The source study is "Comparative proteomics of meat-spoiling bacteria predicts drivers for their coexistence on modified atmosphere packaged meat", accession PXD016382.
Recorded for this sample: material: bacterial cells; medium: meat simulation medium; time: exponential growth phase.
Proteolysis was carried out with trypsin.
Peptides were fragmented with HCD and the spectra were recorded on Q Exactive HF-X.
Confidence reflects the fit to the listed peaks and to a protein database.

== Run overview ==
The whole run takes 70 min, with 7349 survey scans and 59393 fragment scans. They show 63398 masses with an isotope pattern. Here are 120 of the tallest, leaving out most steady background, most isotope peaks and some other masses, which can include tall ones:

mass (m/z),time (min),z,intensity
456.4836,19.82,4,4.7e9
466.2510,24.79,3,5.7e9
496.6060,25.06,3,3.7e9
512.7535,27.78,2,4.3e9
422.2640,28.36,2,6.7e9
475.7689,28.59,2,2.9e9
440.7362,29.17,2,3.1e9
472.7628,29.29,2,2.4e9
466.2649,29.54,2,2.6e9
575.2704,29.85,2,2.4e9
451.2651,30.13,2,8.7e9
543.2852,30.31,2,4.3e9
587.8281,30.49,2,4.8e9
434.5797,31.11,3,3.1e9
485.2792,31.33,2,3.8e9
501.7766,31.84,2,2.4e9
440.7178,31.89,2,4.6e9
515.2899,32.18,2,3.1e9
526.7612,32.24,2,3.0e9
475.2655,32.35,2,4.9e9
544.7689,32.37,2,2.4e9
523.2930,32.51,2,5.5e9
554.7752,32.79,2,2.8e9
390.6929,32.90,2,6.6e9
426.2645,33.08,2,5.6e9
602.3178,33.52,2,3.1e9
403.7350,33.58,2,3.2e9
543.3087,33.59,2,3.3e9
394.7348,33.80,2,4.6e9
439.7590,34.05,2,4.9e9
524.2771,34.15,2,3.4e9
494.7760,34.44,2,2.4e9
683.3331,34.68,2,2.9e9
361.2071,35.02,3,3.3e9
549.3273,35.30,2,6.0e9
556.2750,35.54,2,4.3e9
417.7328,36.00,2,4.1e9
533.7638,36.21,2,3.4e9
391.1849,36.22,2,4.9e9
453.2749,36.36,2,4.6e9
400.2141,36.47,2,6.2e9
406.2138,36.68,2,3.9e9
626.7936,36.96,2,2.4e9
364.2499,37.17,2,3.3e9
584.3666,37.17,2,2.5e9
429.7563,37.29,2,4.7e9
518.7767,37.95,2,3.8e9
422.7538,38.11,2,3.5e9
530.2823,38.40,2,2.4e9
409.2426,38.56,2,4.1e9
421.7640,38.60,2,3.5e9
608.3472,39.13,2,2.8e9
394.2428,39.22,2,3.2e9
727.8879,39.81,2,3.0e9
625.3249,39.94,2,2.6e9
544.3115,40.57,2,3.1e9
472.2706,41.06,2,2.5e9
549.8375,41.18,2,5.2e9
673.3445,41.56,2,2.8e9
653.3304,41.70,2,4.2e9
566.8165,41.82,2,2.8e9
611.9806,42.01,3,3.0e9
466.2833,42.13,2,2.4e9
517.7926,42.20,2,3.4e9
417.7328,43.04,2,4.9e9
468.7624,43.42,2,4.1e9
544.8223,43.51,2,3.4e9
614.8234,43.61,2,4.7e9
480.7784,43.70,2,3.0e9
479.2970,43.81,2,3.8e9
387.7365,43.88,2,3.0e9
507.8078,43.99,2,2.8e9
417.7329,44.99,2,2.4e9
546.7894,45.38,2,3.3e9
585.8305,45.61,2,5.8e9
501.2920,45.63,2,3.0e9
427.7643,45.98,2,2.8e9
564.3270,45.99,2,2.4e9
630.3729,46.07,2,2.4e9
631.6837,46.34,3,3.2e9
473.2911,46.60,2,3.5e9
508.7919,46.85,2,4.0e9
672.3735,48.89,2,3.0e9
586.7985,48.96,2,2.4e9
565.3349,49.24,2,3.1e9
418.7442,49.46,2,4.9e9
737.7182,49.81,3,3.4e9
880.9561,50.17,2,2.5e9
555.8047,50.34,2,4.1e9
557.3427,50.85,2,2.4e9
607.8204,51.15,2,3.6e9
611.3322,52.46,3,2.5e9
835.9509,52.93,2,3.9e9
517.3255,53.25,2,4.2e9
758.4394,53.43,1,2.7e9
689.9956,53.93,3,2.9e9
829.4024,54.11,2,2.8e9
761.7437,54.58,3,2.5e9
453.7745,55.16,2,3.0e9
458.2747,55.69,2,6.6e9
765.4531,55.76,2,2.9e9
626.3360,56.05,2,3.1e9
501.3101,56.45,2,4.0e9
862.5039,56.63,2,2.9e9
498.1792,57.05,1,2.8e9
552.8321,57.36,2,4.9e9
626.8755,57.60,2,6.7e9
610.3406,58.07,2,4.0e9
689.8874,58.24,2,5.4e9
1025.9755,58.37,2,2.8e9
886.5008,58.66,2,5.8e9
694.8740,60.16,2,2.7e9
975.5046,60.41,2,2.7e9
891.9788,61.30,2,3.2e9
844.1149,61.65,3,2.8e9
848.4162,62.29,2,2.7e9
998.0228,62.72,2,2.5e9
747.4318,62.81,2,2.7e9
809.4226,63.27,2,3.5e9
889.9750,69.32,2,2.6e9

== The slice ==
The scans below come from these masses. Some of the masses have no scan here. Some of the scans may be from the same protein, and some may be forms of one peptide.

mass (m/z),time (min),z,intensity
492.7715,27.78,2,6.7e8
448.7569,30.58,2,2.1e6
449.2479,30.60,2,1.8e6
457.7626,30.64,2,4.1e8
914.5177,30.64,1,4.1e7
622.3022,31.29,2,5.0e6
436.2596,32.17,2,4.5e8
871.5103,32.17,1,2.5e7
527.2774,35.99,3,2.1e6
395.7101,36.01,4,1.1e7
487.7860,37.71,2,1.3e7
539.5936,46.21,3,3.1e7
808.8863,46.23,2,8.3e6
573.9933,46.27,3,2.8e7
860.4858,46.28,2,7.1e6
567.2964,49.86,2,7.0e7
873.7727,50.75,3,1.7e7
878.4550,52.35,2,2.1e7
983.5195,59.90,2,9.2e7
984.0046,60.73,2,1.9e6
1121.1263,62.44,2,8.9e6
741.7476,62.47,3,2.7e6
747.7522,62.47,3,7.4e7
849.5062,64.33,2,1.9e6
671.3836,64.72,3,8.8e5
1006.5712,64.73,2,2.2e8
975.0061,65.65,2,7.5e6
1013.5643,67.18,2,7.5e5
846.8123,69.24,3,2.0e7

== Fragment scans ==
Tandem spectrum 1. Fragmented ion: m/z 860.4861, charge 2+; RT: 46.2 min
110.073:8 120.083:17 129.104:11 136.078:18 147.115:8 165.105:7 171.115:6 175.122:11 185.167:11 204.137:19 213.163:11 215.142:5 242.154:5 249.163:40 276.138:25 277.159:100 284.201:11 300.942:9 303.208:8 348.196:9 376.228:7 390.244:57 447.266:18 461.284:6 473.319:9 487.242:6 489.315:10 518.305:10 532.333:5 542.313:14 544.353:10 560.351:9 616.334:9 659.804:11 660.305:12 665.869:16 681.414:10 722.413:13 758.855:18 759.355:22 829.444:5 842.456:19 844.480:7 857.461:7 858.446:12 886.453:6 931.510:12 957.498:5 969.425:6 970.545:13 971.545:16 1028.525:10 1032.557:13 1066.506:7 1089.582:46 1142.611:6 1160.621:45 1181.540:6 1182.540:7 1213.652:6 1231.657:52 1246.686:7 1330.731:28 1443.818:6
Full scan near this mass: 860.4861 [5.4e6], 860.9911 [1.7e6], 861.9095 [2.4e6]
Peak identities: 147.115 -> y(1) | 204.137 -> y(2) | 303.208 -> y(3) | 473.319 -> y(5) | 544.353 -> y(6) | 681.414 -> y(7) | 844.480 -> y(8) | 931.510 -> y(9) | 1032.557 -> y(10) | 1089.582 -> y(11) | 1160.621 -> y(12) | 1231.657 -> y(13) | 616.334 -> y(13)^2+ | 1330.731 -> y(14) | 665.869 -> y(14)^2+ | 1443.818 -> y(15) | 722.413 -> y(15)^2+ | 277.159 -> b(2) | 390.244 -> b(3) | 489.315 -> b(4) | 560.351 -> b(5) | 129.104 -> y(1)-18 | 1142.611 -> y(12)-18 | 1213.652 -> y(13)-18 | 249.163 -> a(2) | 171.115 -> internal-VA | 185.167 -> internal-IV-28 | 213.163 -> internal-IV | 242.154 -> internal-VAA | 284.201 -> internal-IVA | 376.228 -> internal-YIV | 447.266 -> internal-YIVA | 110.073 -> imm(H) | 136.078 -> imm(Y)
Possible sequences:
* LYIVAAGTSYHAGLVGK - confident

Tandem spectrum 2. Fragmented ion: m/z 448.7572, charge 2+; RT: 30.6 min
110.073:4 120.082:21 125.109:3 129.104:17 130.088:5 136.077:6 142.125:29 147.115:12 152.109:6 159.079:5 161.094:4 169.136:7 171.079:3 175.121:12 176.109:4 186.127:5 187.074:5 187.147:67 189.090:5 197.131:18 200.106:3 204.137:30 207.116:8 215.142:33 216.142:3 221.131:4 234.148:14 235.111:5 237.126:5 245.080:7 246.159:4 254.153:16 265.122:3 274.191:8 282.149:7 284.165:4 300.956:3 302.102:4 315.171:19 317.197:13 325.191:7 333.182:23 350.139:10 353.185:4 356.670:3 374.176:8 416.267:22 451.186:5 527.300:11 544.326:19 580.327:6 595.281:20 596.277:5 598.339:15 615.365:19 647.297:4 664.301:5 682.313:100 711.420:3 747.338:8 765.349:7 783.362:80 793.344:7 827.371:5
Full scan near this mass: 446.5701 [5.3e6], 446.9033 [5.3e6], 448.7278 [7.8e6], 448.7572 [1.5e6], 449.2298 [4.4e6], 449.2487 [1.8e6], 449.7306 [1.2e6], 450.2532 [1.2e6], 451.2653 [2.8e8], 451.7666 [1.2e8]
Peak identities: 175.121 -> y(1) | 246.159 -> y(2) | 317.197 -> y(3) | 416.267 -> y(4) | 544.326 -> y(5) | 615.365 -> y(6) | 282.149 -> b(3) | 353.185 -> b(4) | 527.300 -> y(5)-17 | 598.339 -> y(6)-17 | 711.420 -> y(7)-17 | 254.153 -> a(3) | 325.191 -> a(4)
Possible sequences:
* GE[Dehydrated]IAQVAAR - likely

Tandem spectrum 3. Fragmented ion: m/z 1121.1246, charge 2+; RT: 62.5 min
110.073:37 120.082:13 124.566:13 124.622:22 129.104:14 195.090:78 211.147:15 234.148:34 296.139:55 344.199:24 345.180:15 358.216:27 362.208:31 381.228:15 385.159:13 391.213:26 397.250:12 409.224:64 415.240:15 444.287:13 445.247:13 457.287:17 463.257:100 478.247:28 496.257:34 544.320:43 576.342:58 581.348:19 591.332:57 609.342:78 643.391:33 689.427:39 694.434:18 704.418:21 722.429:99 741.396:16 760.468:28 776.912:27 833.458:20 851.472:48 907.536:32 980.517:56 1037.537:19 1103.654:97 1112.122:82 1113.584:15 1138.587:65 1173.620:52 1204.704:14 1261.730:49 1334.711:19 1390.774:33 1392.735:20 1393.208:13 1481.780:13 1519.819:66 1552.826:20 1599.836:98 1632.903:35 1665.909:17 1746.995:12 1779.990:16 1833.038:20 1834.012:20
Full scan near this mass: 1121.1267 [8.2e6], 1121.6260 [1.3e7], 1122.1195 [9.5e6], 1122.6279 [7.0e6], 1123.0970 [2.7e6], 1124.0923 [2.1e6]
Peak identities: 234.148 -> y(2) | 362.208 -> y(3) | 463.257 -> y(4) | 576.342 -> y(5) | 689.427 -> y(6) | 760.468 -> y(7) | 907.536 -> y(8) | 1103.654 -> y(10) | 1204.704 -> y(11) | 1261.730 -> y(12) | 1390.774 -> y(13) | 1519.819 -> y(14) | 1632.903 -> y(15) | 195.090 -> b(2) | 296.139 -> b(3) | 409.224 -> b(4) | 496.257 -> b(5) | 609.342 -> b(6) | 722.429 -> b(7) | 851.472 -> b(8) | 980.517 -> b(9) | 1037.537 -> b(10) | 1138.587 -> b(11) | 1334.711 -> b(13) | 1481.780 -> b(14) | 741.396 -> b(14)^2+ | 1552.826 -> b(15) | 776.912 -> b(15)^2+ | 1665.909 -> b(16) | 833.458 -> b(16)^2+ | 129.104 -> y(1)-18 | 344.199 -> y(3)-18 | 345.180 -> y(3)-17 | 445.247 -> y(4)-18 | 391.213 -> b(4)-18 | 478.247 -> b(5)-18 | 591.332 -> b(6)-18 | 704.418 -> b(7)-18 | 381.228 -> a(4) | 581.348 -> a(6) | 694.434 -> a(7) | 1112.122 -> precursor-18^2+ | 415.240 -> internal-PVFA | 110.073 -> imm(H) | 120.082 -> imm(F)
Possible sequences:
* HGTISLIEEGTPVFALLTQSK - confident
Probable second peptide in the scan: VSPLFVPESIPNMVSGNVSLR, charge 2, m/z 1121.62; its peaks: 397.250 -> b(4) | 544.320 -> b(5) | 643.391 -> b(6) | 1173.620 -> y(11) | 1599.836 -> y(15)

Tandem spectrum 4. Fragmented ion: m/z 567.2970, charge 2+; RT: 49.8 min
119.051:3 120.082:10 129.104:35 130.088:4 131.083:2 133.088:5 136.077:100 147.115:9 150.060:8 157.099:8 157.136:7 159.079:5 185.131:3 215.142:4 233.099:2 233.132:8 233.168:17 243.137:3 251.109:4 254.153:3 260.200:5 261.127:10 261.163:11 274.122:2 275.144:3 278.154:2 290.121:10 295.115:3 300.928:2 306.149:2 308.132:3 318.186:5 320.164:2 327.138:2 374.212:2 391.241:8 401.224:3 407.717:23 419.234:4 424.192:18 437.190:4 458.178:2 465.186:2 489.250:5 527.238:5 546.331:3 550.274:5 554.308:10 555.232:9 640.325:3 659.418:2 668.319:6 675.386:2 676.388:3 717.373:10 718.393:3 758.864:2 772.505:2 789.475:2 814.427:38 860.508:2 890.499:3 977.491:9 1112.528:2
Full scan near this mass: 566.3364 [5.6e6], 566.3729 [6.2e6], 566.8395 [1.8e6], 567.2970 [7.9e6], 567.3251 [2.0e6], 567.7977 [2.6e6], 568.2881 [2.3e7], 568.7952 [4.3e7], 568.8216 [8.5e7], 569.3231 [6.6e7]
Peak identities: 147.115 -> y(1) | 260.200 -> y(2) | 391.241 -> y(3) | 554.308 -> y(4) | 717.373 -> y(5) | 814.427 -> y(6) | 407.717 -> y(6)^2+ | 977.491 -> y(7) | 489.250 -> y(7)^2+ | 157.099 -> b(2) | 320.164 -> b(3) | 130.088 -> y(1)-17 | 374.212 -> y(3)-17 | 129.104 -> a(2) | 233.132 -> internal-YP-28 | 261.127 -> internal-YP | 295.115 -> internal-YM | 327.138 -> internal-YY | 424.192 -> internal-YPY | 458.178 -> internal-YYM | 555.232 -> internal-PYYM | 668.319 -> internal-PYYML | 136.077 -> imm(Y)
Possible sequences:
* GVYPYYMLK - confident

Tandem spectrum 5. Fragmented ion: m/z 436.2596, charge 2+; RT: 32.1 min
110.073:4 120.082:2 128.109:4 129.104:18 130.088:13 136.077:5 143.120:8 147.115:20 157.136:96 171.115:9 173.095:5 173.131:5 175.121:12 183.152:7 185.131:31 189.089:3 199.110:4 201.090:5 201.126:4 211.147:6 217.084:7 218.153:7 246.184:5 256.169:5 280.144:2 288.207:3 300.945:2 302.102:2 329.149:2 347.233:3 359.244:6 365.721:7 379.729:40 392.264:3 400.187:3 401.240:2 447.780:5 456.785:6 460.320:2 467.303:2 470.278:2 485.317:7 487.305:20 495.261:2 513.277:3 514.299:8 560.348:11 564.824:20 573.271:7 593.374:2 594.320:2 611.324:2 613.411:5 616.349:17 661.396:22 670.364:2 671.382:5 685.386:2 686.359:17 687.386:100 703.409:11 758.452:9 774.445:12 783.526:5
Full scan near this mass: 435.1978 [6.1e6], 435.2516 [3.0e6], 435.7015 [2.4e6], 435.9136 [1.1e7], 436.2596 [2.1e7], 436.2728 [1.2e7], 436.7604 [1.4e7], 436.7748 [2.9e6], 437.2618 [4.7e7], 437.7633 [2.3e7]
Peak identities: 175.121 -> y(1) | 288.207 -> y(2) | 359.244 -> y(3) | 487.305 -> y(4) | 616.349 -> y(5) | 687.386 -> y(6) | 185.131 -> b(2) | 256.169 -> b(3) | 513.277 -> b(5) | 470.278 -> y(4)-17 | 670.364 -> y(6)-17 | 495.261 -> b(5)-18 | 157.136 -> a(2) | 173.095 -> internal-AE-28 | 201.090 -> internal-AE | 329.149 -> internal-AEQ | 400.187 -> internal-AEQA
Possible sequences:
* AIAEQALR - confident

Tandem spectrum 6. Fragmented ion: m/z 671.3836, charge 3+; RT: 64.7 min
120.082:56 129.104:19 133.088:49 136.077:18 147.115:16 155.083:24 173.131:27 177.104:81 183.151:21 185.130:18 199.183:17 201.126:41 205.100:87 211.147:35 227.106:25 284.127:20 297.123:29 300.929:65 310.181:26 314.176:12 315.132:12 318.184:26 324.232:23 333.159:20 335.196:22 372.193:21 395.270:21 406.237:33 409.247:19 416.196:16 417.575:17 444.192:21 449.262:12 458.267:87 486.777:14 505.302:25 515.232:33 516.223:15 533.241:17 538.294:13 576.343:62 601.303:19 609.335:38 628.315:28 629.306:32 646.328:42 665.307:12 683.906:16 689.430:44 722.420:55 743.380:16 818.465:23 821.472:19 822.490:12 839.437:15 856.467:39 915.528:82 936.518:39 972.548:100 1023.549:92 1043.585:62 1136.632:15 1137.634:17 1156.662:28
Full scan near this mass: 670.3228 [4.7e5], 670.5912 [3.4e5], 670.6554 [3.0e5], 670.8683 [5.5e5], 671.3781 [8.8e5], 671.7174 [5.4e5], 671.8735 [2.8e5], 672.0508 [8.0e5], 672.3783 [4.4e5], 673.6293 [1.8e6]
Peak identities: 147.115 -> y(1) | 335.196 -> y(3) | 406.237 -> y(4) | 505.302 -> y(5) | 576.343 -> y(6) | 689.430 -> y(7) | 818.465 -> y(8) | 915.528 -> y(9) | 458.267 -> y(9)^2+ | 972.548 -> y(10) | 486.777 -> y(10)^2+ | 1043.585 -> y(11) | 1156.662 -> y(12) | 683.906 -> y(14)^2+ | 315.132 -> b(3) | 533.241 -> b(5) | 646.328 -> b(6) | 743.380 -> b(7) | 856.467 -> b(8) | 129.104 -> y(1)-18 | 449.262 -> y(9)-18^2+ | 297.123 -> b(3)-18 | 444.192 -> b(4)-18 | 515.232 -> b(5)-18 | 628.315 -> b(6)-18 | 629.306 -> b(6)-17 | 839.437 -> b(8)-17 | 1023.549 -> b(10)-17 | 155.083 -> internal-GP | 183.151 -> internal-LP-28 | 185.130 -> internal-AL | 211.147 -> internal-LP | 227.106 -> internal-PE | 284.127 -> internal-GPE | 314.176 -> internal-EIA | 324.232 -> internal-LPL | 333.159 -> internal-ANF | 395.270 -> internal-ALPL | 120.082 -> imm(F)
Possible sequences:
* EANFALPLLAGPEIAVASTK - confident
Probable second peptide in the scan: GFLSDVIAEVYK, charge 2, m/z 670.87; its peaks: 205.100 -> b(2) | 310.181 -> y(2) | 318.184 -> b(3) | 409.247 -> y(3) | 538.294 -> y(4) | 609.335 -> y(5) | 722.420 -> y(6) | 936.518 -> y(8) | 1136.632 -> y(10)

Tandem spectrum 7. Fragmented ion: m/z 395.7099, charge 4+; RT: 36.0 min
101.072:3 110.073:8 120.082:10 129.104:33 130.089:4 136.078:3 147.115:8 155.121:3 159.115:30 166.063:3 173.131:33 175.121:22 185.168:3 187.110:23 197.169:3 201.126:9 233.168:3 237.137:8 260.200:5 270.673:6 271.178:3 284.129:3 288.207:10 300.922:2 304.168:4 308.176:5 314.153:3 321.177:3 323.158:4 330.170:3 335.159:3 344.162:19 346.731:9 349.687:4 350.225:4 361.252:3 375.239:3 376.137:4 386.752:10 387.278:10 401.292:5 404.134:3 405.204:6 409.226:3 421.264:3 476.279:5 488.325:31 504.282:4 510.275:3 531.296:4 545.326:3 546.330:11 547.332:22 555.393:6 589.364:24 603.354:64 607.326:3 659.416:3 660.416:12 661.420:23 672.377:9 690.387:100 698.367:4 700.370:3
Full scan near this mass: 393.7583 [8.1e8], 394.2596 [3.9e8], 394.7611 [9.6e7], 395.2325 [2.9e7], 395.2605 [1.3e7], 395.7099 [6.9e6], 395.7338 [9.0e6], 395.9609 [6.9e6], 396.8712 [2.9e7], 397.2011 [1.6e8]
Peak identities: 175.121 -> y(1) | 375.239 -> y(3) | 504.282 -> y(4) | 321.177 -> y(5)^2+ | 698.367 -> y(6) | 349.687 -> y(6)^2+ | 308.176 -> b(3) | 421.264 -> b(4) | 405.204 -> y(7)-17^2+ | 101.072 -> imm(Q) | 110.073 -> imm(H) | 120.082 -> imm(F)
Possible sequences:
* AVHLFDAQGHEVTR - probable

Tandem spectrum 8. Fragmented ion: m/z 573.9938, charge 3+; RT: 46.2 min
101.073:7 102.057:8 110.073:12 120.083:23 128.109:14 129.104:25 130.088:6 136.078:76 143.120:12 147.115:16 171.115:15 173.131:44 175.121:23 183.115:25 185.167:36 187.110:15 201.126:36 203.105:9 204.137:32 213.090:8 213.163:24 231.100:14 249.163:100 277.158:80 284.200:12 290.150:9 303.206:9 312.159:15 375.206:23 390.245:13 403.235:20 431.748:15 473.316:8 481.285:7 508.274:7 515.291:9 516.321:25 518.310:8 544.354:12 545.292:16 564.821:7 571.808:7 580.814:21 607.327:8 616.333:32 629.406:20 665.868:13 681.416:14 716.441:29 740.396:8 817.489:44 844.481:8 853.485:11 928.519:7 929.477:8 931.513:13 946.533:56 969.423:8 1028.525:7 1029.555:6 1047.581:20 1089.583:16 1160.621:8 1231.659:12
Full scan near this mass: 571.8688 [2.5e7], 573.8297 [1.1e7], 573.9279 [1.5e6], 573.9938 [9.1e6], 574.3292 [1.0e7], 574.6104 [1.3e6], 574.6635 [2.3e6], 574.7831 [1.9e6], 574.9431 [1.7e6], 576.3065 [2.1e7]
Same neutral mass as scan 1, in a different charge state and at about the same time. The peaks in common include scan 1's y(7), y(8), y(9), y(11), y(12), y(13), y(13)^2+ and y(14)^2+.
Peak identities: 147.115 -> y(1) | 204.137 -> y(2) | 303.206 -> y(3) | 473.316 -> y(5) | 544.354 -> y(6) | 681.416 -> y(7) | 844.481 -> y(8) | 931.513 -> y(9) | 1089.583 -> y(11) | 545.292 -> y(11)^2+ | 1160.621 -> y(12) | 580.814 -> y(12)^2+ | 1231.659 -> y(13) | 616.333 -> y(13)^2+ | 665.868 -> y(14)^2+ | 277.158 -> b(2) | 390.245 -> b(3) | 129.104 -> y(1)-18 | 130.088 -> y(1)-17 | 187.110 -> y(2)-17 | 508.274 -> y(10)-17^2+ | 571.808 -> y(12)-18^2+ | 607.327 -> y(13)-18^2+ | 249.163 -> a(2) | 143.120 -> internal-VA-28 | 171.115 -> internal-VA | 185.167 -> internal-IV-28 | 213.163 -> internal-IV | 284.200 -> internal-IVA | 110.073 -> imm(H) | 136.078 -> imm(Y)
Possible sequences:
* LYIVAAGTSYHAGLVGK - confident
Probable second peptide in the scan: VTETSLLLDR, charge 2, m/z 573.83; its peaks: 175.121 -> y(1) | 201.126 -> b(2) | 290.150 -> y(2) | 403.235 -> y(3) | 516.321 -> y(4) | 629.406 -> y(5) | 716.441 -> y(6) | 817.489 -> y(7) | 946.533 -> y(8) | 1047.581 -> y(9)

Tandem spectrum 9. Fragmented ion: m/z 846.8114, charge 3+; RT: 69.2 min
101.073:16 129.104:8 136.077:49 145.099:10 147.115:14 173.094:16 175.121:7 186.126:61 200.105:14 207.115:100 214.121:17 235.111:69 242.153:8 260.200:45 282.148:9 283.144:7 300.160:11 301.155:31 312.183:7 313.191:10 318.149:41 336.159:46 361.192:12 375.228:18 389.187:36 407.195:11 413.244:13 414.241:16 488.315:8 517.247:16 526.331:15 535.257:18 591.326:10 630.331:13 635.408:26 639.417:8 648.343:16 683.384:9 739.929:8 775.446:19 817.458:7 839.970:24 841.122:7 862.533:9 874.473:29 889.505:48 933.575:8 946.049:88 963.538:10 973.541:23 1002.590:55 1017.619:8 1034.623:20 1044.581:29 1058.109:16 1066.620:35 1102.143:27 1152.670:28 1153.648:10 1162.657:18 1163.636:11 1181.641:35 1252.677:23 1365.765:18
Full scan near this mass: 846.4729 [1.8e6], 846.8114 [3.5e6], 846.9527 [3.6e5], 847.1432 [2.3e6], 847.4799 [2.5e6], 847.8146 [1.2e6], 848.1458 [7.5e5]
Peak identities: 147.115 -> y(1) | 260.200 -> y(2) | 375.228 -> y(3) | 488.315 -> y(4) | 817.458 -> y(7) | 874.473 -> y(8) | 973.541 -> y(9) | 1044.581 -> y(10) | 1181.641 -> y(11) | 591.326 -> y(11)^2+ | 1252.677 -> y(12) | 1365.765 -> y(13) | 683.384 -> y(13)^2+ | 739.929 -> y(14)^2+ | 775.446 -> y(15)^2+ | 839.970 -> y(16)^2+ | 889.505 -> y(17)^2+ | 946.049 -> y(18)^2+ | 1002.590 -> y(19)^2+ | 1066.620 -> y(20)^2+ | 1102.143 -> y(21)^2+ | 1152.670 -> y(22)^2+ | 235.111 -> b(2) | 336.159 -> b(3) | 407.195 -> b(4) | 535.257 -> b(5) | 648.343 -> b(6) | 129.104 -> y(1)-18 | 1163.636 -> y(11)-18 | 1058.109 -> y(20)-17^2+ | 318.149 -> b(3)-18 | 389.187 -> b(4)-18 | 517.247 -> b(5)-18 | 630.331 -> b(6)-18 | 207.115 -> a(2) | 145.099 -> internal-TA-28 | 173.094 -> internal-TA | 200.105 -> internal-AQ | 242.153 -> internal-QI | 282.148 -> internal-VEA-18 | 283.144 -> internal-TAQ-18 | 300.160 -> internal-VEA | 301.155 -> internal-TAQ | 313.191 -> internal-AQI | 413.244 -> internal-IVEA | 414.241 -> internal-TAQI | 101.073 -> imm(Q) | 136.077 -> imm(Y)
Possible sequences:
* AYTAQIIVEAILAHAVGNSQIDLK - confident

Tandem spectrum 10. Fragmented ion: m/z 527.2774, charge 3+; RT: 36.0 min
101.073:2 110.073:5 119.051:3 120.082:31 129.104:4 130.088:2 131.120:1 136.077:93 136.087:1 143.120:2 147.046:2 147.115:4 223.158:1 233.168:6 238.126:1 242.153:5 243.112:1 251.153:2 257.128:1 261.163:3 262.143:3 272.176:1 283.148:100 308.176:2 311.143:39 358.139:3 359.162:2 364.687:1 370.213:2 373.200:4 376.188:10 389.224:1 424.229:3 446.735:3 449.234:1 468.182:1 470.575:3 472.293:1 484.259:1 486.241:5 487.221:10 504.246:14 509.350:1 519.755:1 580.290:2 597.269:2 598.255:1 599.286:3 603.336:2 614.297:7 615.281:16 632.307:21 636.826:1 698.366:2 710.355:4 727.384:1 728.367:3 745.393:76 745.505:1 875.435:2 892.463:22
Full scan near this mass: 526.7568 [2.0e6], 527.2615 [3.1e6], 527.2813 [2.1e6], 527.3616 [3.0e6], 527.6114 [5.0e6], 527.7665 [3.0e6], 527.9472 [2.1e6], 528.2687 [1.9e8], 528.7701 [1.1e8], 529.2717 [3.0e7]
Peak identities: 698.366 -> y(6) | 449.234 -> y(8)^2+ | 580.290 -> y(10)^2+ | 636.826 -> y(11)^2+ | 470.575 -> y(12)^3+ | 308.176 -> b(3) | 143.120 -> a(2) | 101.073 -> imm(Q) | 110.073 -> imm(H) | 120.082 -> imm(F)
Possible sequences:
* AVHLFDAQGHEVTR - likely
Probable second peptide in the scan: YFLQQNDK, charge 2, m/z 528.27; its peaks: 147.115 -> y(1) | 262.143 -> y(2) | 311.143 -> b(2) | 376.188 -> y(3) | 424.229 -> b(3) | 504.246 -> y(4) | 632.307 -> y(5) | 745.393 -> y(6) | 892.463 -> y(7)

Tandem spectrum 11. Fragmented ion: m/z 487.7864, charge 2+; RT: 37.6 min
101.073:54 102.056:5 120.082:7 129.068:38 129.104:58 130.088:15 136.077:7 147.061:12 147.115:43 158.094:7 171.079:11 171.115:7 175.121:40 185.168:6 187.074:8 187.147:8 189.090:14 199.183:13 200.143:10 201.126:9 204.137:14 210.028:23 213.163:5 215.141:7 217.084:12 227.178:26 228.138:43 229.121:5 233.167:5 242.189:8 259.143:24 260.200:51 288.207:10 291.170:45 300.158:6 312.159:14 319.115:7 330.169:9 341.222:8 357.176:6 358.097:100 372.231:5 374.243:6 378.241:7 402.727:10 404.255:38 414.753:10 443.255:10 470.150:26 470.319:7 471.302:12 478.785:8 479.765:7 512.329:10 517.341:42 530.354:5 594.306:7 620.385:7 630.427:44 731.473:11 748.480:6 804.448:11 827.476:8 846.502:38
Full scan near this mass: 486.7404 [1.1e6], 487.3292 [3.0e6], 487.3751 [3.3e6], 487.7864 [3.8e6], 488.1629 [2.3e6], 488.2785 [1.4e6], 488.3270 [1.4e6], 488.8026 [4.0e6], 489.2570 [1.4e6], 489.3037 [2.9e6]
Peak identities: 147.115 -> y(1) | 204.137 -> y(2) | 291.170 -> y(3) | 404.255 -> y(4) | 517.341 -> y(5) | 630.427 -> y(6) | 731.473 -> y(7) | 846.502 -> y(8) | 129.068 -> b(2) | 129.104 -> y(1)-18 | 130.088 -> y(1)-17 | 414.753 -> y(8)-18^2+ | 101.073 -> a(2) | 478.785 -> precursor-18^2+ | 312.159 -> internal-N[Deamidated]TI-18 | 330.169 -> internal-N[Deamidated]TI | 443.255 -> internal-N[Deamidated]TII
Possible sequences:
* GAN[Deamidated]TIIISGK - confident

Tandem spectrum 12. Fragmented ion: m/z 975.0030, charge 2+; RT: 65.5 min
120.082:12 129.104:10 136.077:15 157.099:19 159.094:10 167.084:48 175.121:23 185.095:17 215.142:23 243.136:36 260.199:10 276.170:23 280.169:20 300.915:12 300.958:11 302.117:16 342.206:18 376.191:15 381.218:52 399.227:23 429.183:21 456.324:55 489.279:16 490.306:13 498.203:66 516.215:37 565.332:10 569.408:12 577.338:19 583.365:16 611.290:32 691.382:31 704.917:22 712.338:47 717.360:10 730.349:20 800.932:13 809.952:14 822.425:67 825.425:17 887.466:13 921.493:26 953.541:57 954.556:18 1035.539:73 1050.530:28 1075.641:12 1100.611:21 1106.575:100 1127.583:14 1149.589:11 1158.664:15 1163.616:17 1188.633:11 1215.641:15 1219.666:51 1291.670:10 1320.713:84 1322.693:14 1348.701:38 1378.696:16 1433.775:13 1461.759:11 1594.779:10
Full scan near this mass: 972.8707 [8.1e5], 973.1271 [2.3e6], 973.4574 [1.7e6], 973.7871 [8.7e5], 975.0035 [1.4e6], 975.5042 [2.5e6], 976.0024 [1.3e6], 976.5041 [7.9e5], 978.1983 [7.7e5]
Peak identities: 175.121 -> y(1) | 276.170 -> y(2) | 490.306 -> y(4) | 577.338 -> y(5) | 691.382 -> y(6) | 822.425 -> y(7) | 921.493 -> y(8) | 1035.539 -> y(9) | 1106.575 -> y(10) | 1219.666 -> y(11) | 1320.713 -> y(12) | 429.183 -> b(4) | 516.215 -> b(5) | 730.349 -> b(7) | 1127.583 -> b(11) | 800.932 -> y(15)-17^2+ | 498.203 -> b(5)-18 | 611.290 -> b(6)-18 | 712.338 -> b(7)-18 | 825.425 -> b(8)-18 | 157.099 -> internal-PS-28 | 167.084 -> internal-PS-18 | 185.095 -> internal-PS | 215.142 -> internal-LT | 399.227 -> internal-PSLT | 136.077 -> imm(Y)
Possible sequences:
* [Gln->pyro-Glu]-QGYPSLTLANVMNSTLTR - confident
Probable second peptide in the scan: ILDFLGGAIYAVNGEIER, charge 2, m/z 975.53; its peaks: 342.206 -> b(3) | 489.279 -> b(4) | 717.360 -> y(6) | 887.466 -> y(8) | 1050.530 -> y(9) | 1163.616 -> y(10) | 1348.701 -> y(13)

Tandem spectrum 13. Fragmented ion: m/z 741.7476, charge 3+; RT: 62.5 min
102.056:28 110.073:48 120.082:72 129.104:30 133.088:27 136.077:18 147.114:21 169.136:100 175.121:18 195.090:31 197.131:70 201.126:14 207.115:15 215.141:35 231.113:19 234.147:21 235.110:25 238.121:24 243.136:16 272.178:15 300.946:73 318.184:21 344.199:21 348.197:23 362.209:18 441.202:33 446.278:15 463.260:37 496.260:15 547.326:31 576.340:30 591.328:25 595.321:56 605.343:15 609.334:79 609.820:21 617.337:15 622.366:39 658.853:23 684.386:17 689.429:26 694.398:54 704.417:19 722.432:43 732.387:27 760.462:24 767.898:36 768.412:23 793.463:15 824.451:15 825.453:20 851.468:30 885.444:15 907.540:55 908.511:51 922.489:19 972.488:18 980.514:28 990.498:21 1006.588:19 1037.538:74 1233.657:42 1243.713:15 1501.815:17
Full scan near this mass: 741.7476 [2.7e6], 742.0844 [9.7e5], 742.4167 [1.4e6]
Compared with scan 3, this peptide measures about 18.01 Da lighter. Recurring here: scan 3's b(10), y(2), y(3), y(4), y(5), y(6), y(7) and y(8). Shifted by that mass, divided by the ion's charge: scan 3's b(14)^2+ to 732.387, b(15)^2+ to 767.898, b(16)^2+ to 824.451, y(12) to 1243.713, y(14) to 1501.815.
Peak identities: 147.114 -> y(1) | 234.147 -> y(2) | 362.209 -> y(3) | 463.260 -> y(4) | 576.340 -> y(5) | 689.429 -> y(6) | 760.462 -> y(7) | 907.540 -> y(8) | 1006.588 -> y(9) | 1243.713 -> y(12) | 622.366 -> y(12)^2+ | 1501.815 -> y(14) | 195.090 -> b(2) | 496.260 -> b(5) | 609.334 -> b(6) | 722.432 -> b(7) | 851.468 -> b(8) | 980.514 -> b(9) | 1037.538 -> b(10) | 658.853 -> b(13)^2+ | 732.387 -> b(14)^2+ | 767.898 -> b(15)^2+ | 824.451 -> b(16)^2+ | 129.104 -> y(1)-18 | 344.199 -> y(3)-18 | 591.328 -> b(6)-18 | 704.417 -> b(7)-18 | 922.489 -> b(18)-18^2+ | 169.136 -> internal-PV-28 | 197.131 -> internal-PV | 201.126 -> internal-IS | 215.141 -> internal-TI | 238.121 -> internal-GT[Dehydrated]P | 243.136 -> internal-IE | 318.184 -> internal-VFA | 102.056 -> imm(E) | 110.073 -> imm(H) | 120.082 -> imm(F)
Possible sequences:
* HGTISLIEEGT[Dehydrated]PVFALLTQSK - probable

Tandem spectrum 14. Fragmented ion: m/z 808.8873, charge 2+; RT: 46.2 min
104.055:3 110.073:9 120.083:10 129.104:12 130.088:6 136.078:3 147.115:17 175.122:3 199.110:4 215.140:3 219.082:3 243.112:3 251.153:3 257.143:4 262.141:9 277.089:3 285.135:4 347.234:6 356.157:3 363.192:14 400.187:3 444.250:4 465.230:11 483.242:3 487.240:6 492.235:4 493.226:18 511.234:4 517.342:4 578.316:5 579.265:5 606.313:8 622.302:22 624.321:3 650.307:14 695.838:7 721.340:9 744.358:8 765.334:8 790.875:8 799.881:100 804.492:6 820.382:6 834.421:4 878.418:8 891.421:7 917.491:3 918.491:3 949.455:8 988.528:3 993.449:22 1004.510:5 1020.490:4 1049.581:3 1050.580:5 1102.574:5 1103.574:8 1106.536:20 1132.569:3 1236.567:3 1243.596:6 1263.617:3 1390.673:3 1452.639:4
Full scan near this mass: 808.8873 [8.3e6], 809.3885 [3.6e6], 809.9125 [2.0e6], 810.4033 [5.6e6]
Peak identities: 147.115 -> y(1) | 262.141 -> y(2) | 363.192 -> y(3) | 492.235 -> y(4) | 579.265 -> y(5) | 650.307 -> y(6) | 765.334 -> y(7) | 878.418 -> y(8) | 993.449 -> y(9) | 1106.536 -> y(10) | 1243.596 -> y(11) | 622.302 -> y(11)^2+ | 1390.673 -> y(12) | 695.838 -> y(12)^2+ | 744.358 -> y(13)^2+ | 511.234 -> b(4) | 624.321 -> b(5) | 129.104 -> y(1)-18 | 130.088 -> y(1)-17 | 493.226 -> b(4)-18 | 606.313 -> b(5)-18 | 721.340 -> b(6)-18 | 834.421 -> b(7)-18 | 949.455 -> b(8)-18 | 1020.490 -> b(9)-18 | 1236.567 -> b(11)-18 | 1452.639 -> b(13)-18 | 199.110 -> a(2) | 483.242 -> a(4) | 799.881 -> precursor-18^2+ | 251.153 -> internal-HL | 110.073 -> imm(H) | 120.083 -> imm(F)
Possible sequences:
* EPFHLDIDASETDK - confident

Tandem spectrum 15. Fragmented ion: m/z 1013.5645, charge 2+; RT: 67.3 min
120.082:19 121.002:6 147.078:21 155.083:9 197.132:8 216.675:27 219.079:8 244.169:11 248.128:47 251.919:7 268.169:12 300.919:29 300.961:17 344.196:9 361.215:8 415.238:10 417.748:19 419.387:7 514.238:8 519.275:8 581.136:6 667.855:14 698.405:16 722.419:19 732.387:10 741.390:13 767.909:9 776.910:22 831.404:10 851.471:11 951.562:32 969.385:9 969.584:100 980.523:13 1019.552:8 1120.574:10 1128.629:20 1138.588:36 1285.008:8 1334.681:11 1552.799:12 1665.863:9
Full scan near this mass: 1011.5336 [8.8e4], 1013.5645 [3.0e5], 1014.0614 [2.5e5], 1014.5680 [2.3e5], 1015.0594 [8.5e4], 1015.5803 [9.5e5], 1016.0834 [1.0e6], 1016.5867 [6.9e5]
Relative to scan 3, this peptide measures about 215.12 Da lighter. Shared peaks include scan 3's b(7), b(8), b(9), b(11), b(13), b(14)^2+, b(15) and b(15)^2+. Moved by the same mass: that scan's y(5) to 361.215 (y(3) here).
Peak identities: 147.078 -> y(1) | 248.128 -> y(2) | 361.215 -> y(3) | 722.419 -> b(7) | 851.471 -> b(8) | 980.523 -> b(9) | 519.275 -> b(10)^2+ | 1138.588 -> b(11) | 1334.681 -> b(13) | 667.855 -> b(13)^2+ | 741.390 -> b(14)^2+ | 1552.799 -> b(15) | 776.910 -> b(15)^2+ | 1665.863 -> b(16) | 1120.574 -> b(11)-18 | 732.387 -> b(14)-18^2+ | 767.909 -> b(15)-18^2+ | 197.132 -> internal-PV | 415.238 -> internal-PVFA | 120.082 -> imm(F)
Possible sequences:
* HGTISLIEEGTPVFALLTQ - confident

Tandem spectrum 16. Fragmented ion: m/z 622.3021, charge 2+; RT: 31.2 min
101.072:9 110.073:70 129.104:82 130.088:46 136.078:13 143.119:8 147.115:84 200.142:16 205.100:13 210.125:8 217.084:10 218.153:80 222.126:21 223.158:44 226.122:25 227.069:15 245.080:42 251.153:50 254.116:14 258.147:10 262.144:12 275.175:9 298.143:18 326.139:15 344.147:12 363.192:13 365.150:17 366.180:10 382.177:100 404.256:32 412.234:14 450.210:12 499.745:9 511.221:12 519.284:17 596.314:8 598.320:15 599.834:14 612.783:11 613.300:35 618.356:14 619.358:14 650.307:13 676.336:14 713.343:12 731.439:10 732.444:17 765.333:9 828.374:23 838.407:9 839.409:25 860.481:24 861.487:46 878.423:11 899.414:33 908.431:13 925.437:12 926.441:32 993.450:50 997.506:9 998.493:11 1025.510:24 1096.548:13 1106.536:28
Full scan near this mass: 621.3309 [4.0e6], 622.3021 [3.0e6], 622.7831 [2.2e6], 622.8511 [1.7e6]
Relative to scan 14, the neutral mass is about 373.17 Da lighter. Recurring here: that scan's y(1), y(2), y(3), y(6), y(7), y(8), y(9) and y(10). Shifted by that mass: that scan's b(5) to 251.153 (b(2) here).
Peak identities: 147.115 -> y(1) | 262.144 -> y(2) | 363.192 -> y(3) | 650.307 -> y(6) | 765.333 -> y(7) | 878.423 -> y(8) | 993.450 -> y(9) | 1106.536 -> y(10) | 251.153 -> b(2) | 366.180 -> b(3) | 129.104 -> y(1)-18 | 130.088 -> y(1)-17 | 223.158 -> a(2) | 613.300 -> precursor-18^2+ | 344.147 -> internal-DID | 110.073 -> imm(H)
Possible sequences:
* HLDIDASETDK - confident

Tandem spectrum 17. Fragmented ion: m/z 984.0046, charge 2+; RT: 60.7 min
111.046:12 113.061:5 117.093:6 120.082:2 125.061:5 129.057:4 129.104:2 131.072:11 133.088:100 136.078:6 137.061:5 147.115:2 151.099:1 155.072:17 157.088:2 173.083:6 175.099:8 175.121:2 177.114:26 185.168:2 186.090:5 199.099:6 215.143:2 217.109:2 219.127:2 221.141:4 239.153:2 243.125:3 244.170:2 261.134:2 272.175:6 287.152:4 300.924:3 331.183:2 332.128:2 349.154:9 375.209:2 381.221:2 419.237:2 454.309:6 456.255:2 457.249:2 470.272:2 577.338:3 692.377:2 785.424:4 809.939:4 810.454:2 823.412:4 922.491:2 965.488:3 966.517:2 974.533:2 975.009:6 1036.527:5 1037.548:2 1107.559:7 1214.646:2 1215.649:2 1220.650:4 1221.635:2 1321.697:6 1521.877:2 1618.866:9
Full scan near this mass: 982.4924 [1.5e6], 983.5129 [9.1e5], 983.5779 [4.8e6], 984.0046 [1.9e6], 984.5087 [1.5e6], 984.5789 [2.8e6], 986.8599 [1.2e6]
Peak identities: 175.121 -> y(1) | 577.338 -> y(5) | 823.412 -> y(7) | 1036.527 -> y(9) | 1107.559 -> y(10) | 1220.650 -> y(11) | 1321.697 -> y(12) | 1618.866 -> y(15) | 809.939 -> y(15)^2+ | 186.090 -> b(2) | 349.154 -> b(3) | 332.128 -> b(3)-17 | 975.009 -> precursor-18^2+ | 136.078 -> imm(Y)
Possible sequences:
* QGYPSLTLANVMN[Deamidated]STLTR - probable

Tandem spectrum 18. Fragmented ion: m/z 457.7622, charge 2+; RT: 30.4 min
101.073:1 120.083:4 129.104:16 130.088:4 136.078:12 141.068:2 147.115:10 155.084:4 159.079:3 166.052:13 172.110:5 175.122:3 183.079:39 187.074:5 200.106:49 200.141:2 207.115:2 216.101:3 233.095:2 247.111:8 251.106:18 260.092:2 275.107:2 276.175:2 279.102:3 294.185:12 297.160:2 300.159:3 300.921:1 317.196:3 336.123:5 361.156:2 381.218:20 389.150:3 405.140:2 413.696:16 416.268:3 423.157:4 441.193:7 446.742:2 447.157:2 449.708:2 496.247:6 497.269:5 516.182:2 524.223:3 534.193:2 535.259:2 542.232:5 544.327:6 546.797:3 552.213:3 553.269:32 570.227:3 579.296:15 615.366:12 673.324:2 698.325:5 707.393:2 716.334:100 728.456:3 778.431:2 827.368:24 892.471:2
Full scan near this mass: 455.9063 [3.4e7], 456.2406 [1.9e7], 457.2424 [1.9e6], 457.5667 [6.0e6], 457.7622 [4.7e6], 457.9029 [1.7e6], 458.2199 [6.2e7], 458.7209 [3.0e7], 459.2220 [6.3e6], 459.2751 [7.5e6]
Peak identities: 175.122 -> y(1) | 317.196 -> y(3) | 416.268 -> y(4) | 544.327 -> y(5) | 615.366 -> y(6) | 728.456 -> y(7) | 187.074 -> b(2) | 300.159 -> b(3) | 159.079 -> a(2) | 101.073 -> imm(Q)
Possible sequences:
* GEIAQVAAR - probable
Probable second peptide in the scan: AQYGDSFK, charge 2, m/z 458.22; its peaks: 147.115 -> y(1) | 200.106 -> b(2) | 294.185 -> y(2) | 381.218 -> y(3) | 496.247 -> y(4) | 553.269 -> y(5) | 716.334 -> y(6)

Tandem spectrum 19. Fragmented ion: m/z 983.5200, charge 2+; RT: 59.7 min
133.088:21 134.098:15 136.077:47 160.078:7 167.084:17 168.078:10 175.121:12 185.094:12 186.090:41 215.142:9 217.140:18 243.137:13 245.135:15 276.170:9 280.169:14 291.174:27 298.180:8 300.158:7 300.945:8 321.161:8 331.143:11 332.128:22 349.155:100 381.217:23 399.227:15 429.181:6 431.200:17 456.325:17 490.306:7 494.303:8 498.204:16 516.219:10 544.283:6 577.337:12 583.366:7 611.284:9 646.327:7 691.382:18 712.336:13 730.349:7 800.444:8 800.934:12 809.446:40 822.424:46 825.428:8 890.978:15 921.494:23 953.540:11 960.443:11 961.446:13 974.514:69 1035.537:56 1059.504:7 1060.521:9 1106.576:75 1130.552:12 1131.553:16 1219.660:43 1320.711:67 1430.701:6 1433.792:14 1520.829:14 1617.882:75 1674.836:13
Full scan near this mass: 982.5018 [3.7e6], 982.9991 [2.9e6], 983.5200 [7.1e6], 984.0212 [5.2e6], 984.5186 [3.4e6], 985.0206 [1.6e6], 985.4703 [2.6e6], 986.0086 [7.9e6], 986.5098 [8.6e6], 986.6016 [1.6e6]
Relative to scan 17, the neutral mass is about 0.97 Da lighter. The peaks in common include scan 17's b(2), b(3), y(1) and y(5). Shifted by that mass: that scan's y(7) to 822.424, y(9) to 1035.537, y(10) to 1106.576, y(11) to 1219.660, y(12) to 1320.711.
Peak identities: 175.121 -> y(1) | 276.170 -> y(2) | 490.306 -> y(4) | 577.337 -> y(5) | 691.382 -> y(6) | 822.424 -> y(7) | 921.494 -> y(8) | 1035.537 -> y(9) | 1106.576 -> y(10) | 1219.660 -> y(11) | 1320.711 -> y(12) | 1433.792 -> y(13) | 1520.829 -> y(14) | 1617.882 -> y(15) | 809.446 -> y(15)^2+ | 890.978 -> y(16)^2+ | 186.090 -> b(2) | 349.155 -> b(3) | 646.327 -> b(6) | 800.444 -> y(15)-18^2+ | 800.934 -> y(15)-17^2+ | 168.078 -> b(2)-18 | 331.143 -> b(3)-18 | 332.128 -> b(3)-17 | 429.181 -> b(4)-17 | 516.219 -> b(5)-17 | 730.349 -> b(7)-17 | 321.161 -> a(3) | 974.514 -> precursor-18^2+ | 167.084 -> internal-PS-18 | 185.094 -> internal-PS | 215.142 -> internal-LT | 280.169 -> internal-PSL-18 | 298.180 -> internal-PSL | 399.227 -> internal-PSLT | 136.077 -> imm(Y)
Possible sequences:
* QGYPSLTLANVMNSTLTR - confident

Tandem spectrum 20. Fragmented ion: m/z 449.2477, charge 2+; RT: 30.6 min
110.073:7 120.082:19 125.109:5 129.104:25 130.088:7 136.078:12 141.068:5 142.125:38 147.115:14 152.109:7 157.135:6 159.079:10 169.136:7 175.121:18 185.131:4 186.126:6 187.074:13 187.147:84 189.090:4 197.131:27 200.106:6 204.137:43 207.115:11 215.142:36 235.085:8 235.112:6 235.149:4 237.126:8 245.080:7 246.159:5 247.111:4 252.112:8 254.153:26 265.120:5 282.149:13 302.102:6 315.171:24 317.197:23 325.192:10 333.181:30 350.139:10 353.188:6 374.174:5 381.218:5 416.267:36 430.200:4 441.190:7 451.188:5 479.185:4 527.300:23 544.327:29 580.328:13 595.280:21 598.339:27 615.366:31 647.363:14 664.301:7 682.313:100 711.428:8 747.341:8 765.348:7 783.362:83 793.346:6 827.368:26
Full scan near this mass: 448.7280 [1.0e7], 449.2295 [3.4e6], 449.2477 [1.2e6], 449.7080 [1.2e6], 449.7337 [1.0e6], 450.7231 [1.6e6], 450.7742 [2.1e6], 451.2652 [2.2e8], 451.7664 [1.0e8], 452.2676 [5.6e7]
Peak identities: nothing assigned
Possible sequences: no reliable match

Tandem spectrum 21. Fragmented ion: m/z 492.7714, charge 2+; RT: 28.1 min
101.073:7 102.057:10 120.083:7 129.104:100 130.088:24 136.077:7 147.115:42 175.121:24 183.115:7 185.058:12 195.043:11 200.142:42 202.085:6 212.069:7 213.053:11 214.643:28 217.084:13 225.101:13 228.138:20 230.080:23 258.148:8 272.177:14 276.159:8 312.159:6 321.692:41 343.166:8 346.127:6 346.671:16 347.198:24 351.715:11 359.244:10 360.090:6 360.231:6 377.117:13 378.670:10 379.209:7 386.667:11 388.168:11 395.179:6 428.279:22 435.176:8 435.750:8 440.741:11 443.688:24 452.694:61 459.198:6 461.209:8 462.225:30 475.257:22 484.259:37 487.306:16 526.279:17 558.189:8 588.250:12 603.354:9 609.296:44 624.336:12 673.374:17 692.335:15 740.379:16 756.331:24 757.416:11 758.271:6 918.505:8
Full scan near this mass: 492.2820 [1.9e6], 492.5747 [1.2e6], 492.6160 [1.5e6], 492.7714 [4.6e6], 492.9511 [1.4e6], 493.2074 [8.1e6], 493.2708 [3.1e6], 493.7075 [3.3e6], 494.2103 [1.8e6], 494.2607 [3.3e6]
Peak identities: 175.121 -> y(1) | 272.177 -> y(2) | 428.279 -> y(3) | 321.692 -> y(5)^2+ | 379.209 -> y(6)^2+ | 435.750 -> y(7)^2+ | 228.138 -> b(2) | 343.166 -> b(3) | 526.279 -> y(4)-17 | 740.379 -> y(6)-17 | 200.142 -> a(2) | 484.259 -> precursor-17^2+
Possible sequences:
* NLDVDRPR - confident
Probable second peptide in the scan: SHYAESQGEQALR, charge 3, m/z 492.57; its peaks: 225.101 -> b(2) | 359.244 -> y(3) | 388.168 -> b(3) | 487.306 -> y(4) | 588.250 -> b(5) | 673.374 -> y(6)

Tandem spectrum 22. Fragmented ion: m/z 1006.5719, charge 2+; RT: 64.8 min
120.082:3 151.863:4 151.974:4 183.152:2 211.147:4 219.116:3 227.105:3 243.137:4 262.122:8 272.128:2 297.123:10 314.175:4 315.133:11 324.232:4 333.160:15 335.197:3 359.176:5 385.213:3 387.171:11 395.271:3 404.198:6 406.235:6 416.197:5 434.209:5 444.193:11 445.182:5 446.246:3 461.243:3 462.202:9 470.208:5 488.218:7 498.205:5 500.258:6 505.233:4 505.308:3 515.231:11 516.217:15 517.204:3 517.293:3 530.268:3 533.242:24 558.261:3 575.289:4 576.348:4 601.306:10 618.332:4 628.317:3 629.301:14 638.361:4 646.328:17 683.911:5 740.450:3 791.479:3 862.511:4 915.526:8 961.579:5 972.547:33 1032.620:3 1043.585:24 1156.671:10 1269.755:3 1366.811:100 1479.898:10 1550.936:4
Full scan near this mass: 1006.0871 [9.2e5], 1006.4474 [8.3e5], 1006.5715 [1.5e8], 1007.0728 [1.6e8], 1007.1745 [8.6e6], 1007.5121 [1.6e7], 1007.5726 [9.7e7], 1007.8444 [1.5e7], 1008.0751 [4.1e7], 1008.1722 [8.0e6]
Same neutral mass as scan 6, at another charge and at about the same time. Recurring here: scan 6's y(4), y(5), y(6), y(9), y(10), y(11), y(12) and y(14)^2+.
Peak identities: 335.197 -> y(3) | 406.235 -> y(4) | 505.308 -> y(5) | 576.348 -> y(6) | 915.526 -> y(9) | 972.547 -> y(10) | 1043.585 -> y(11) | 1156.671 -> y(12) | 1269.755 -> y(13) | 1366.811 -> y(14) | 683.911 -> y(14)^2+ | 1479.898 -> y(15) | 740.450 -> y(15)^2+ | 1550.936 -> y(16) | 315.133 -> b(3) | 462.202 -> b(4) | 533.242 -> b(5) | 646.328 -> b(6) | 297.123 -> b(3)-18 | 444.193 -> b(4)-18 | 445.182 -> b(4)-17 | 515.231 -> b(5)-18 | 516.217 -> b(5)-17 | 628.317 -> b(6)-18 | 629.301 -> b(6)-17 | 434.209 -> a(4) | 618.332 -> a(6) | 183.152 -> internal-LP-28 | 211.147 -> internal-LP | 219.116 -> internal-FA | 227.105 -> internal-PE | 243.137 -> internal-EI | 262.122 -> internal-NF | 314.175 -> internal-EIA | 324.232 -> internal-LPL | 333.160 -> internal-ANF | 395.271 -> internal-ALPL | 404.198 -> internal-ANFA | 446.246 -> internal-NFAL | 120.082 -> imm(F)
Possible sequences:
* EANFALPLLAGPEIAVASTK - confident

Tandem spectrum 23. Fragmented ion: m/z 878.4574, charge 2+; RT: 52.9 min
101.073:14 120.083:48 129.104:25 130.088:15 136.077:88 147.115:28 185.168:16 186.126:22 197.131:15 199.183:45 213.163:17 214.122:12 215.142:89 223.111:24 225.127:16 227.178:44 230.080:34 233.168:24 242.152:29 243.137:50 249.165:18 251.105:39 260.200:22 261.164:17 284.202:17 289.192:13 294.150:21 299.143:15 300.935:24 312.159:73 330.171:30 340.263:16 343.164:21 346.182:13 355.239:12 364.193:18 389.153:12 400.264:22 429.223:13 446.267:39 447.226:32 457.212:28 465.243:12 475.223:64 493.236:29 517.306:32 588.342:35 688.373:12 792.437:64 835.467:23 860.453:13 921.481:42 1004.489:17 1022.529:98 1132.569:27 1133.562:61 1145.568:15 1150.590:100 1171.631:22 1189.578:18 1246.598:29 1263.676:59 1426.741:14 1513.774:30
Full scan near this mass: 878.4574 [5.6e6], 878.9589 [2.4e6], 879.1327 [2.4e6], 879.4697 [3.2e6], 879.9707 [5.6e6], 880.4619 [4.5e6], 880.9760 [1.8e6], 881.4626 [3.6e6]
Peak identities: 147.115 -> y(1) | 260.200 -> y(2) | 446.267 -> y(4) | 517.306 -> y(5) | 588.342 -> y(6) | 792.437 -> y(8) | 921.481 -> y(9) | 1022.529 -> y(10) | 1150.590 -> y(11) | 1263.676 -> y(12) | 1426.741 -> y(13) | 1513.774 -> y(14) | 243.137 -> b(2) | 330.171 -> b(3) | 493.236 -> b(4) | 129.104 -> y(1)-18 | 130.088 -> y(1)-17 | 1132.569 -> y(11)-18 | 1133.562 -> y(11)-17 | 225.127 -> b(2)-18 | 312.159 -> b(3)-18 | 475.223 -> b(4)-18 | 215.142 -> a(2) | 465.243 -> a(4) | 223.111 -> internal-SY-28 | 242.152 -> internal-IQ | 251.105 -> internal-SY | 346.182 -> internal-ISY-18 | 364.193 -> internal-ISY | 101.073 -> imm(Q) | 120.083 -> imm(F) | 136.077 -> imm(Y)
Possible sequences:
* EISYIQTEGFAAGELK - confident

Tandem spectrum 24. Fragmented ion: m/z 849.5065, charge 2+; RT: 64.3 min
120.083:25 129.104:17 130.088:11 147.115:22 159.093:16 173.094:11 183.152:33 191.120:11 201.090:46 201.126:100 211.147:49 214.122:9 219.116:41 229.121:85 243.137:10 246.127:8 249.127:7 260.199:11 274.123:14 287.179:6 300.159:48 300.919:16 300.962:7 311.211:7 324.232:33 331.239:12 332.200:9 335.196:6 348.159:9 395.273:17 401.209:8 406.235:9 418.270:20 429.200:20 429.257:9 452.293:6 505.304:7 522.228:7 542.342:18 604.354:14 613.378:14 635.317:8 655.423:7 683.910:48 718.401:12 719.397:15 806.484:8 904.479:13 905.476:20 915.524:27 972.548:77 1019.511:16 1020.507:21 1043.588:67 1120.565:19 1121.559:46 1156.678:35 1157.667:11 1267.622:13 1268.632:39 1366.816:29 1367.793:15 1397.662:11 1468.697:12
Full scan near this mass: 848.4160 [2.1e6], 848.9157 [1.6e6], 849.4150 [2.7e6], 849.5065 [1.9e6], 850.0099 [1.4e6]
Against scan 6, this peptide measures about 314.13 Da lighter. The peaks in common include that scan's y(3), y(4), y(5), y(9), y(10), y(11), y(12) and y(14)^2+. Moved by the same mass: that scan's b(5) to 219.116 (b(2) here), b(6) to 332.200 (b(3) here), b(7) to 429.257 (b(4) here), b(8) to 542.342 (b(5) here).
Peak identities: 147.115 -> y(1) | 335.196 -> y(3) | 406.235 -> y(4) | 505.304 -> y(5) | 915.524 -> y(9) | 972.548 -> y(10) | 1043.588 -> y(11) | 1156.678 -> y(12) | 1366.816 -> y(14) | 683.910 -> y(14)^2+ | 219.116 -> b(2) | 332.200 -> b(3) | 429.257 -> b(4) | 542.342 -> b(5) | 655.423 -> b(6) | 129.104 -> y(1)-18 | 130.088 -> y(1)-17 | 191.120 -> a(2) | 324.232 -> internal-LPL | 395.273 -> internal-ALPL | 452.293 -> internal-PLLAG | 120.083 -> imm(F)
Possible sequences:
* FALPLLAGPEIAVASTK - confident

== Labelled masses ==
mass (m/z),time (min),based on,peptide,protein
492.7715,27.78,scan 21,NLDVDRPR,Glutamine--fructose-6-phosphate aminotransferase [isomerizing] (A0ABM9UYD8)
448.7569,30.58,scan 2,GE[Dehydrated]IAQVAAR (uncertain),"Glutamine--fructose-6-phosphate aminotransferase [isomerizing] (A0ABM9UYD8), if the peptide is right"
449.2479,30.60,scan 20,not assigned,-
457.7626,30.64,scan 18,GEIAQVAAR,Glutamine--fructose-6-phosphate aminotransferase [isomerizing] (A0ABM9UYD8)
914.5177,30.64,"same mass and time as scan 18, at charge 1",GEIAQVAAR,Glutamine--fructose-6-phosphate aminotransferase [isomerizing] (A0ABM9UYD8)
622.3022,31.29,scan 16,HLDIDASETDK,Glutamine--fructose-6-phosphate aminotransferase [isomerizing] (A0ABM9UYD8)
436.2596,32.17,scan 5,AIAEQALR,Glutamine--fructose-6-phosphate aminotransferase [isomerizing] (A0ABM9UYD8)
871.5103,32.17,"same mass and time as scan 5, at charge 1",AIAEQALR,Glutamine--fructose-6-phosphate aminotransferase [isomerizing] (A0ABM9UYD8)
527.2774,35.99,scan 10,AVHLFDAQGHEVTR (uncertain),"Glutamine--fructose-6-phosphate aminotransferase [isomerizing] (A0ABM9UYD8), if the peptide is right"
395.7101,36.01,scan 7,AVHLFDAQGHEVTR,Glutamine--fructose-6-phosphate aminotransferase [isomerizing] (A0ABM9UYD8)
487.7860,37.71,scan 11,GAN[Deamidated]TIIISGK,Glutamine--fructose-6-phosphate aminotransferase [isomerizing] (A0ABM9UYD8)
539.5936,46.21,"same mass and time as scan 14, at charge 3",EPFHLDIDASETDK,Glutamine--fructose-6-phosphate aminotransferase [isomerizing] (A0ABM9UYD8)
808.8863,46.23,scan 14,EPFHLDIDASETDK,Glutamine--fructose-6-phosphate aminotransferase [isomerizing] (A0ABM9UYD8)
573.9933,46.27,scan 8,LYIVAAGTSYHAGLVGK,Glutamine--fructose-6-phosphate aminotransferase [isomerizing] (A0ABM9UYD8)
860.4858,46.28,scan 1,LYIVAAGTSYHAGLVGK,Glutamine--fructose-6-phosphate aminotransferase [isomerizing] (A0ABM9UYD8)
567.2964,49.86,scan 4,GVYPYYMLK,Glutamine--fructose-6-phosphate aminotransferase [isomerizing] (A0ABM9UYD8)
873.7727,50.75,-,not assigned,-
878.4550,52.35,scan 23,EISYIQTEGFAAGELK,Glutamine--fructose-6-phosphate aminotransferase [isomerizing] (A0ABM9UYD8)
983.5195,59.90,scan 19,QGYPSLTLANVMNSTLTR,Glutamine--fructose-6-phosphate aminotransferase [isomerizing] (A0ABM9UYD8)
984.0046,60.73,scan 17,QGYPSLTLANVMN[Deamidated]STLTR,Glutamine--fructose-6-phosphate aminotransferase [isomerizing] (A0ABM9UYD8)
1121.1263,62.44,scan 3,HGTISLIEEGTPVFALLTQSK,Glutamine--fructose-6-phosphate aminotransferase [isomerizing] (A0ABM9UYD8)
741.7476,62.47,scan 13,HGTISLIEEGT[Dehydrated]PVFALLTQSK,Glutamine--fructose-6-phosphate aminotransferase [isomerizing] (A0ABM9UYD8)
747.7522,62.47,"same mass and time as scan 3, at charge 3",HGTISLIEEGTPVFALLTQSK,Glutamine--fructose-6-phosphate aminotransferase [isomerizing] (A0ABM9UYD8)
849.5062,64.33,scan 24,FALPLLAGPEIAVASTK,Glutamine--fructose-6-phosphate aminotransferase [isomerizing] (A0ABM9UYD8)
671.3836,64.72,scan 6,EANFALPLLAGPEIAVASTK,Glutamine--fructose-6-phosphate aminotransferase [isomerizing] (A0ABM9UYD8)
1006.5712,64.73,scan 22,EANFALPLLAGPEIAVASTK,Glutamine--fructose-6-phosphate aminotransferase [isomerizing] (A0ABM9UYD8)
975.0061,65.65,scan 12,[Gln->pyro-Glu]-QGYPSLTLANVMNSTLTR,Glutamine--fructose-6-phosphate aminotransferase [isomerizing] (A0ABM9UYD8)
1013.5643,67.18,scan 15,HGTISLIEEGTPVFALLTQ,Glutamine--fructose-6-phosphate aminotransferase [isomerizing] (A0ABM9UYD8)
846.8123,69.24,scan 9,AYTAQIIVEAILAHAVGNSQIDLK,Glutamine--fructose-6-phosphate aminotransferase [isomerizing] (A0ABM9UYD8)

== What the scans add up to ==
- Scans 1, 3, 4, 5, 6, 7, 8, 9, 11, 12, 13, 14, 15, 16, 17, 18, 19, 21, 22, 23 and 24: 16 peptides of Glutamine--fructose-6-phosphate aminotransferase [isomerizing] (C122C_1809, A0ABM9UYD8). These scans cover residues 223-259, 299-315, 369-430, 452-459, 485-521, 528-546 and 585-592 of its 601 residues. Scans 2 and 10 may belong here too.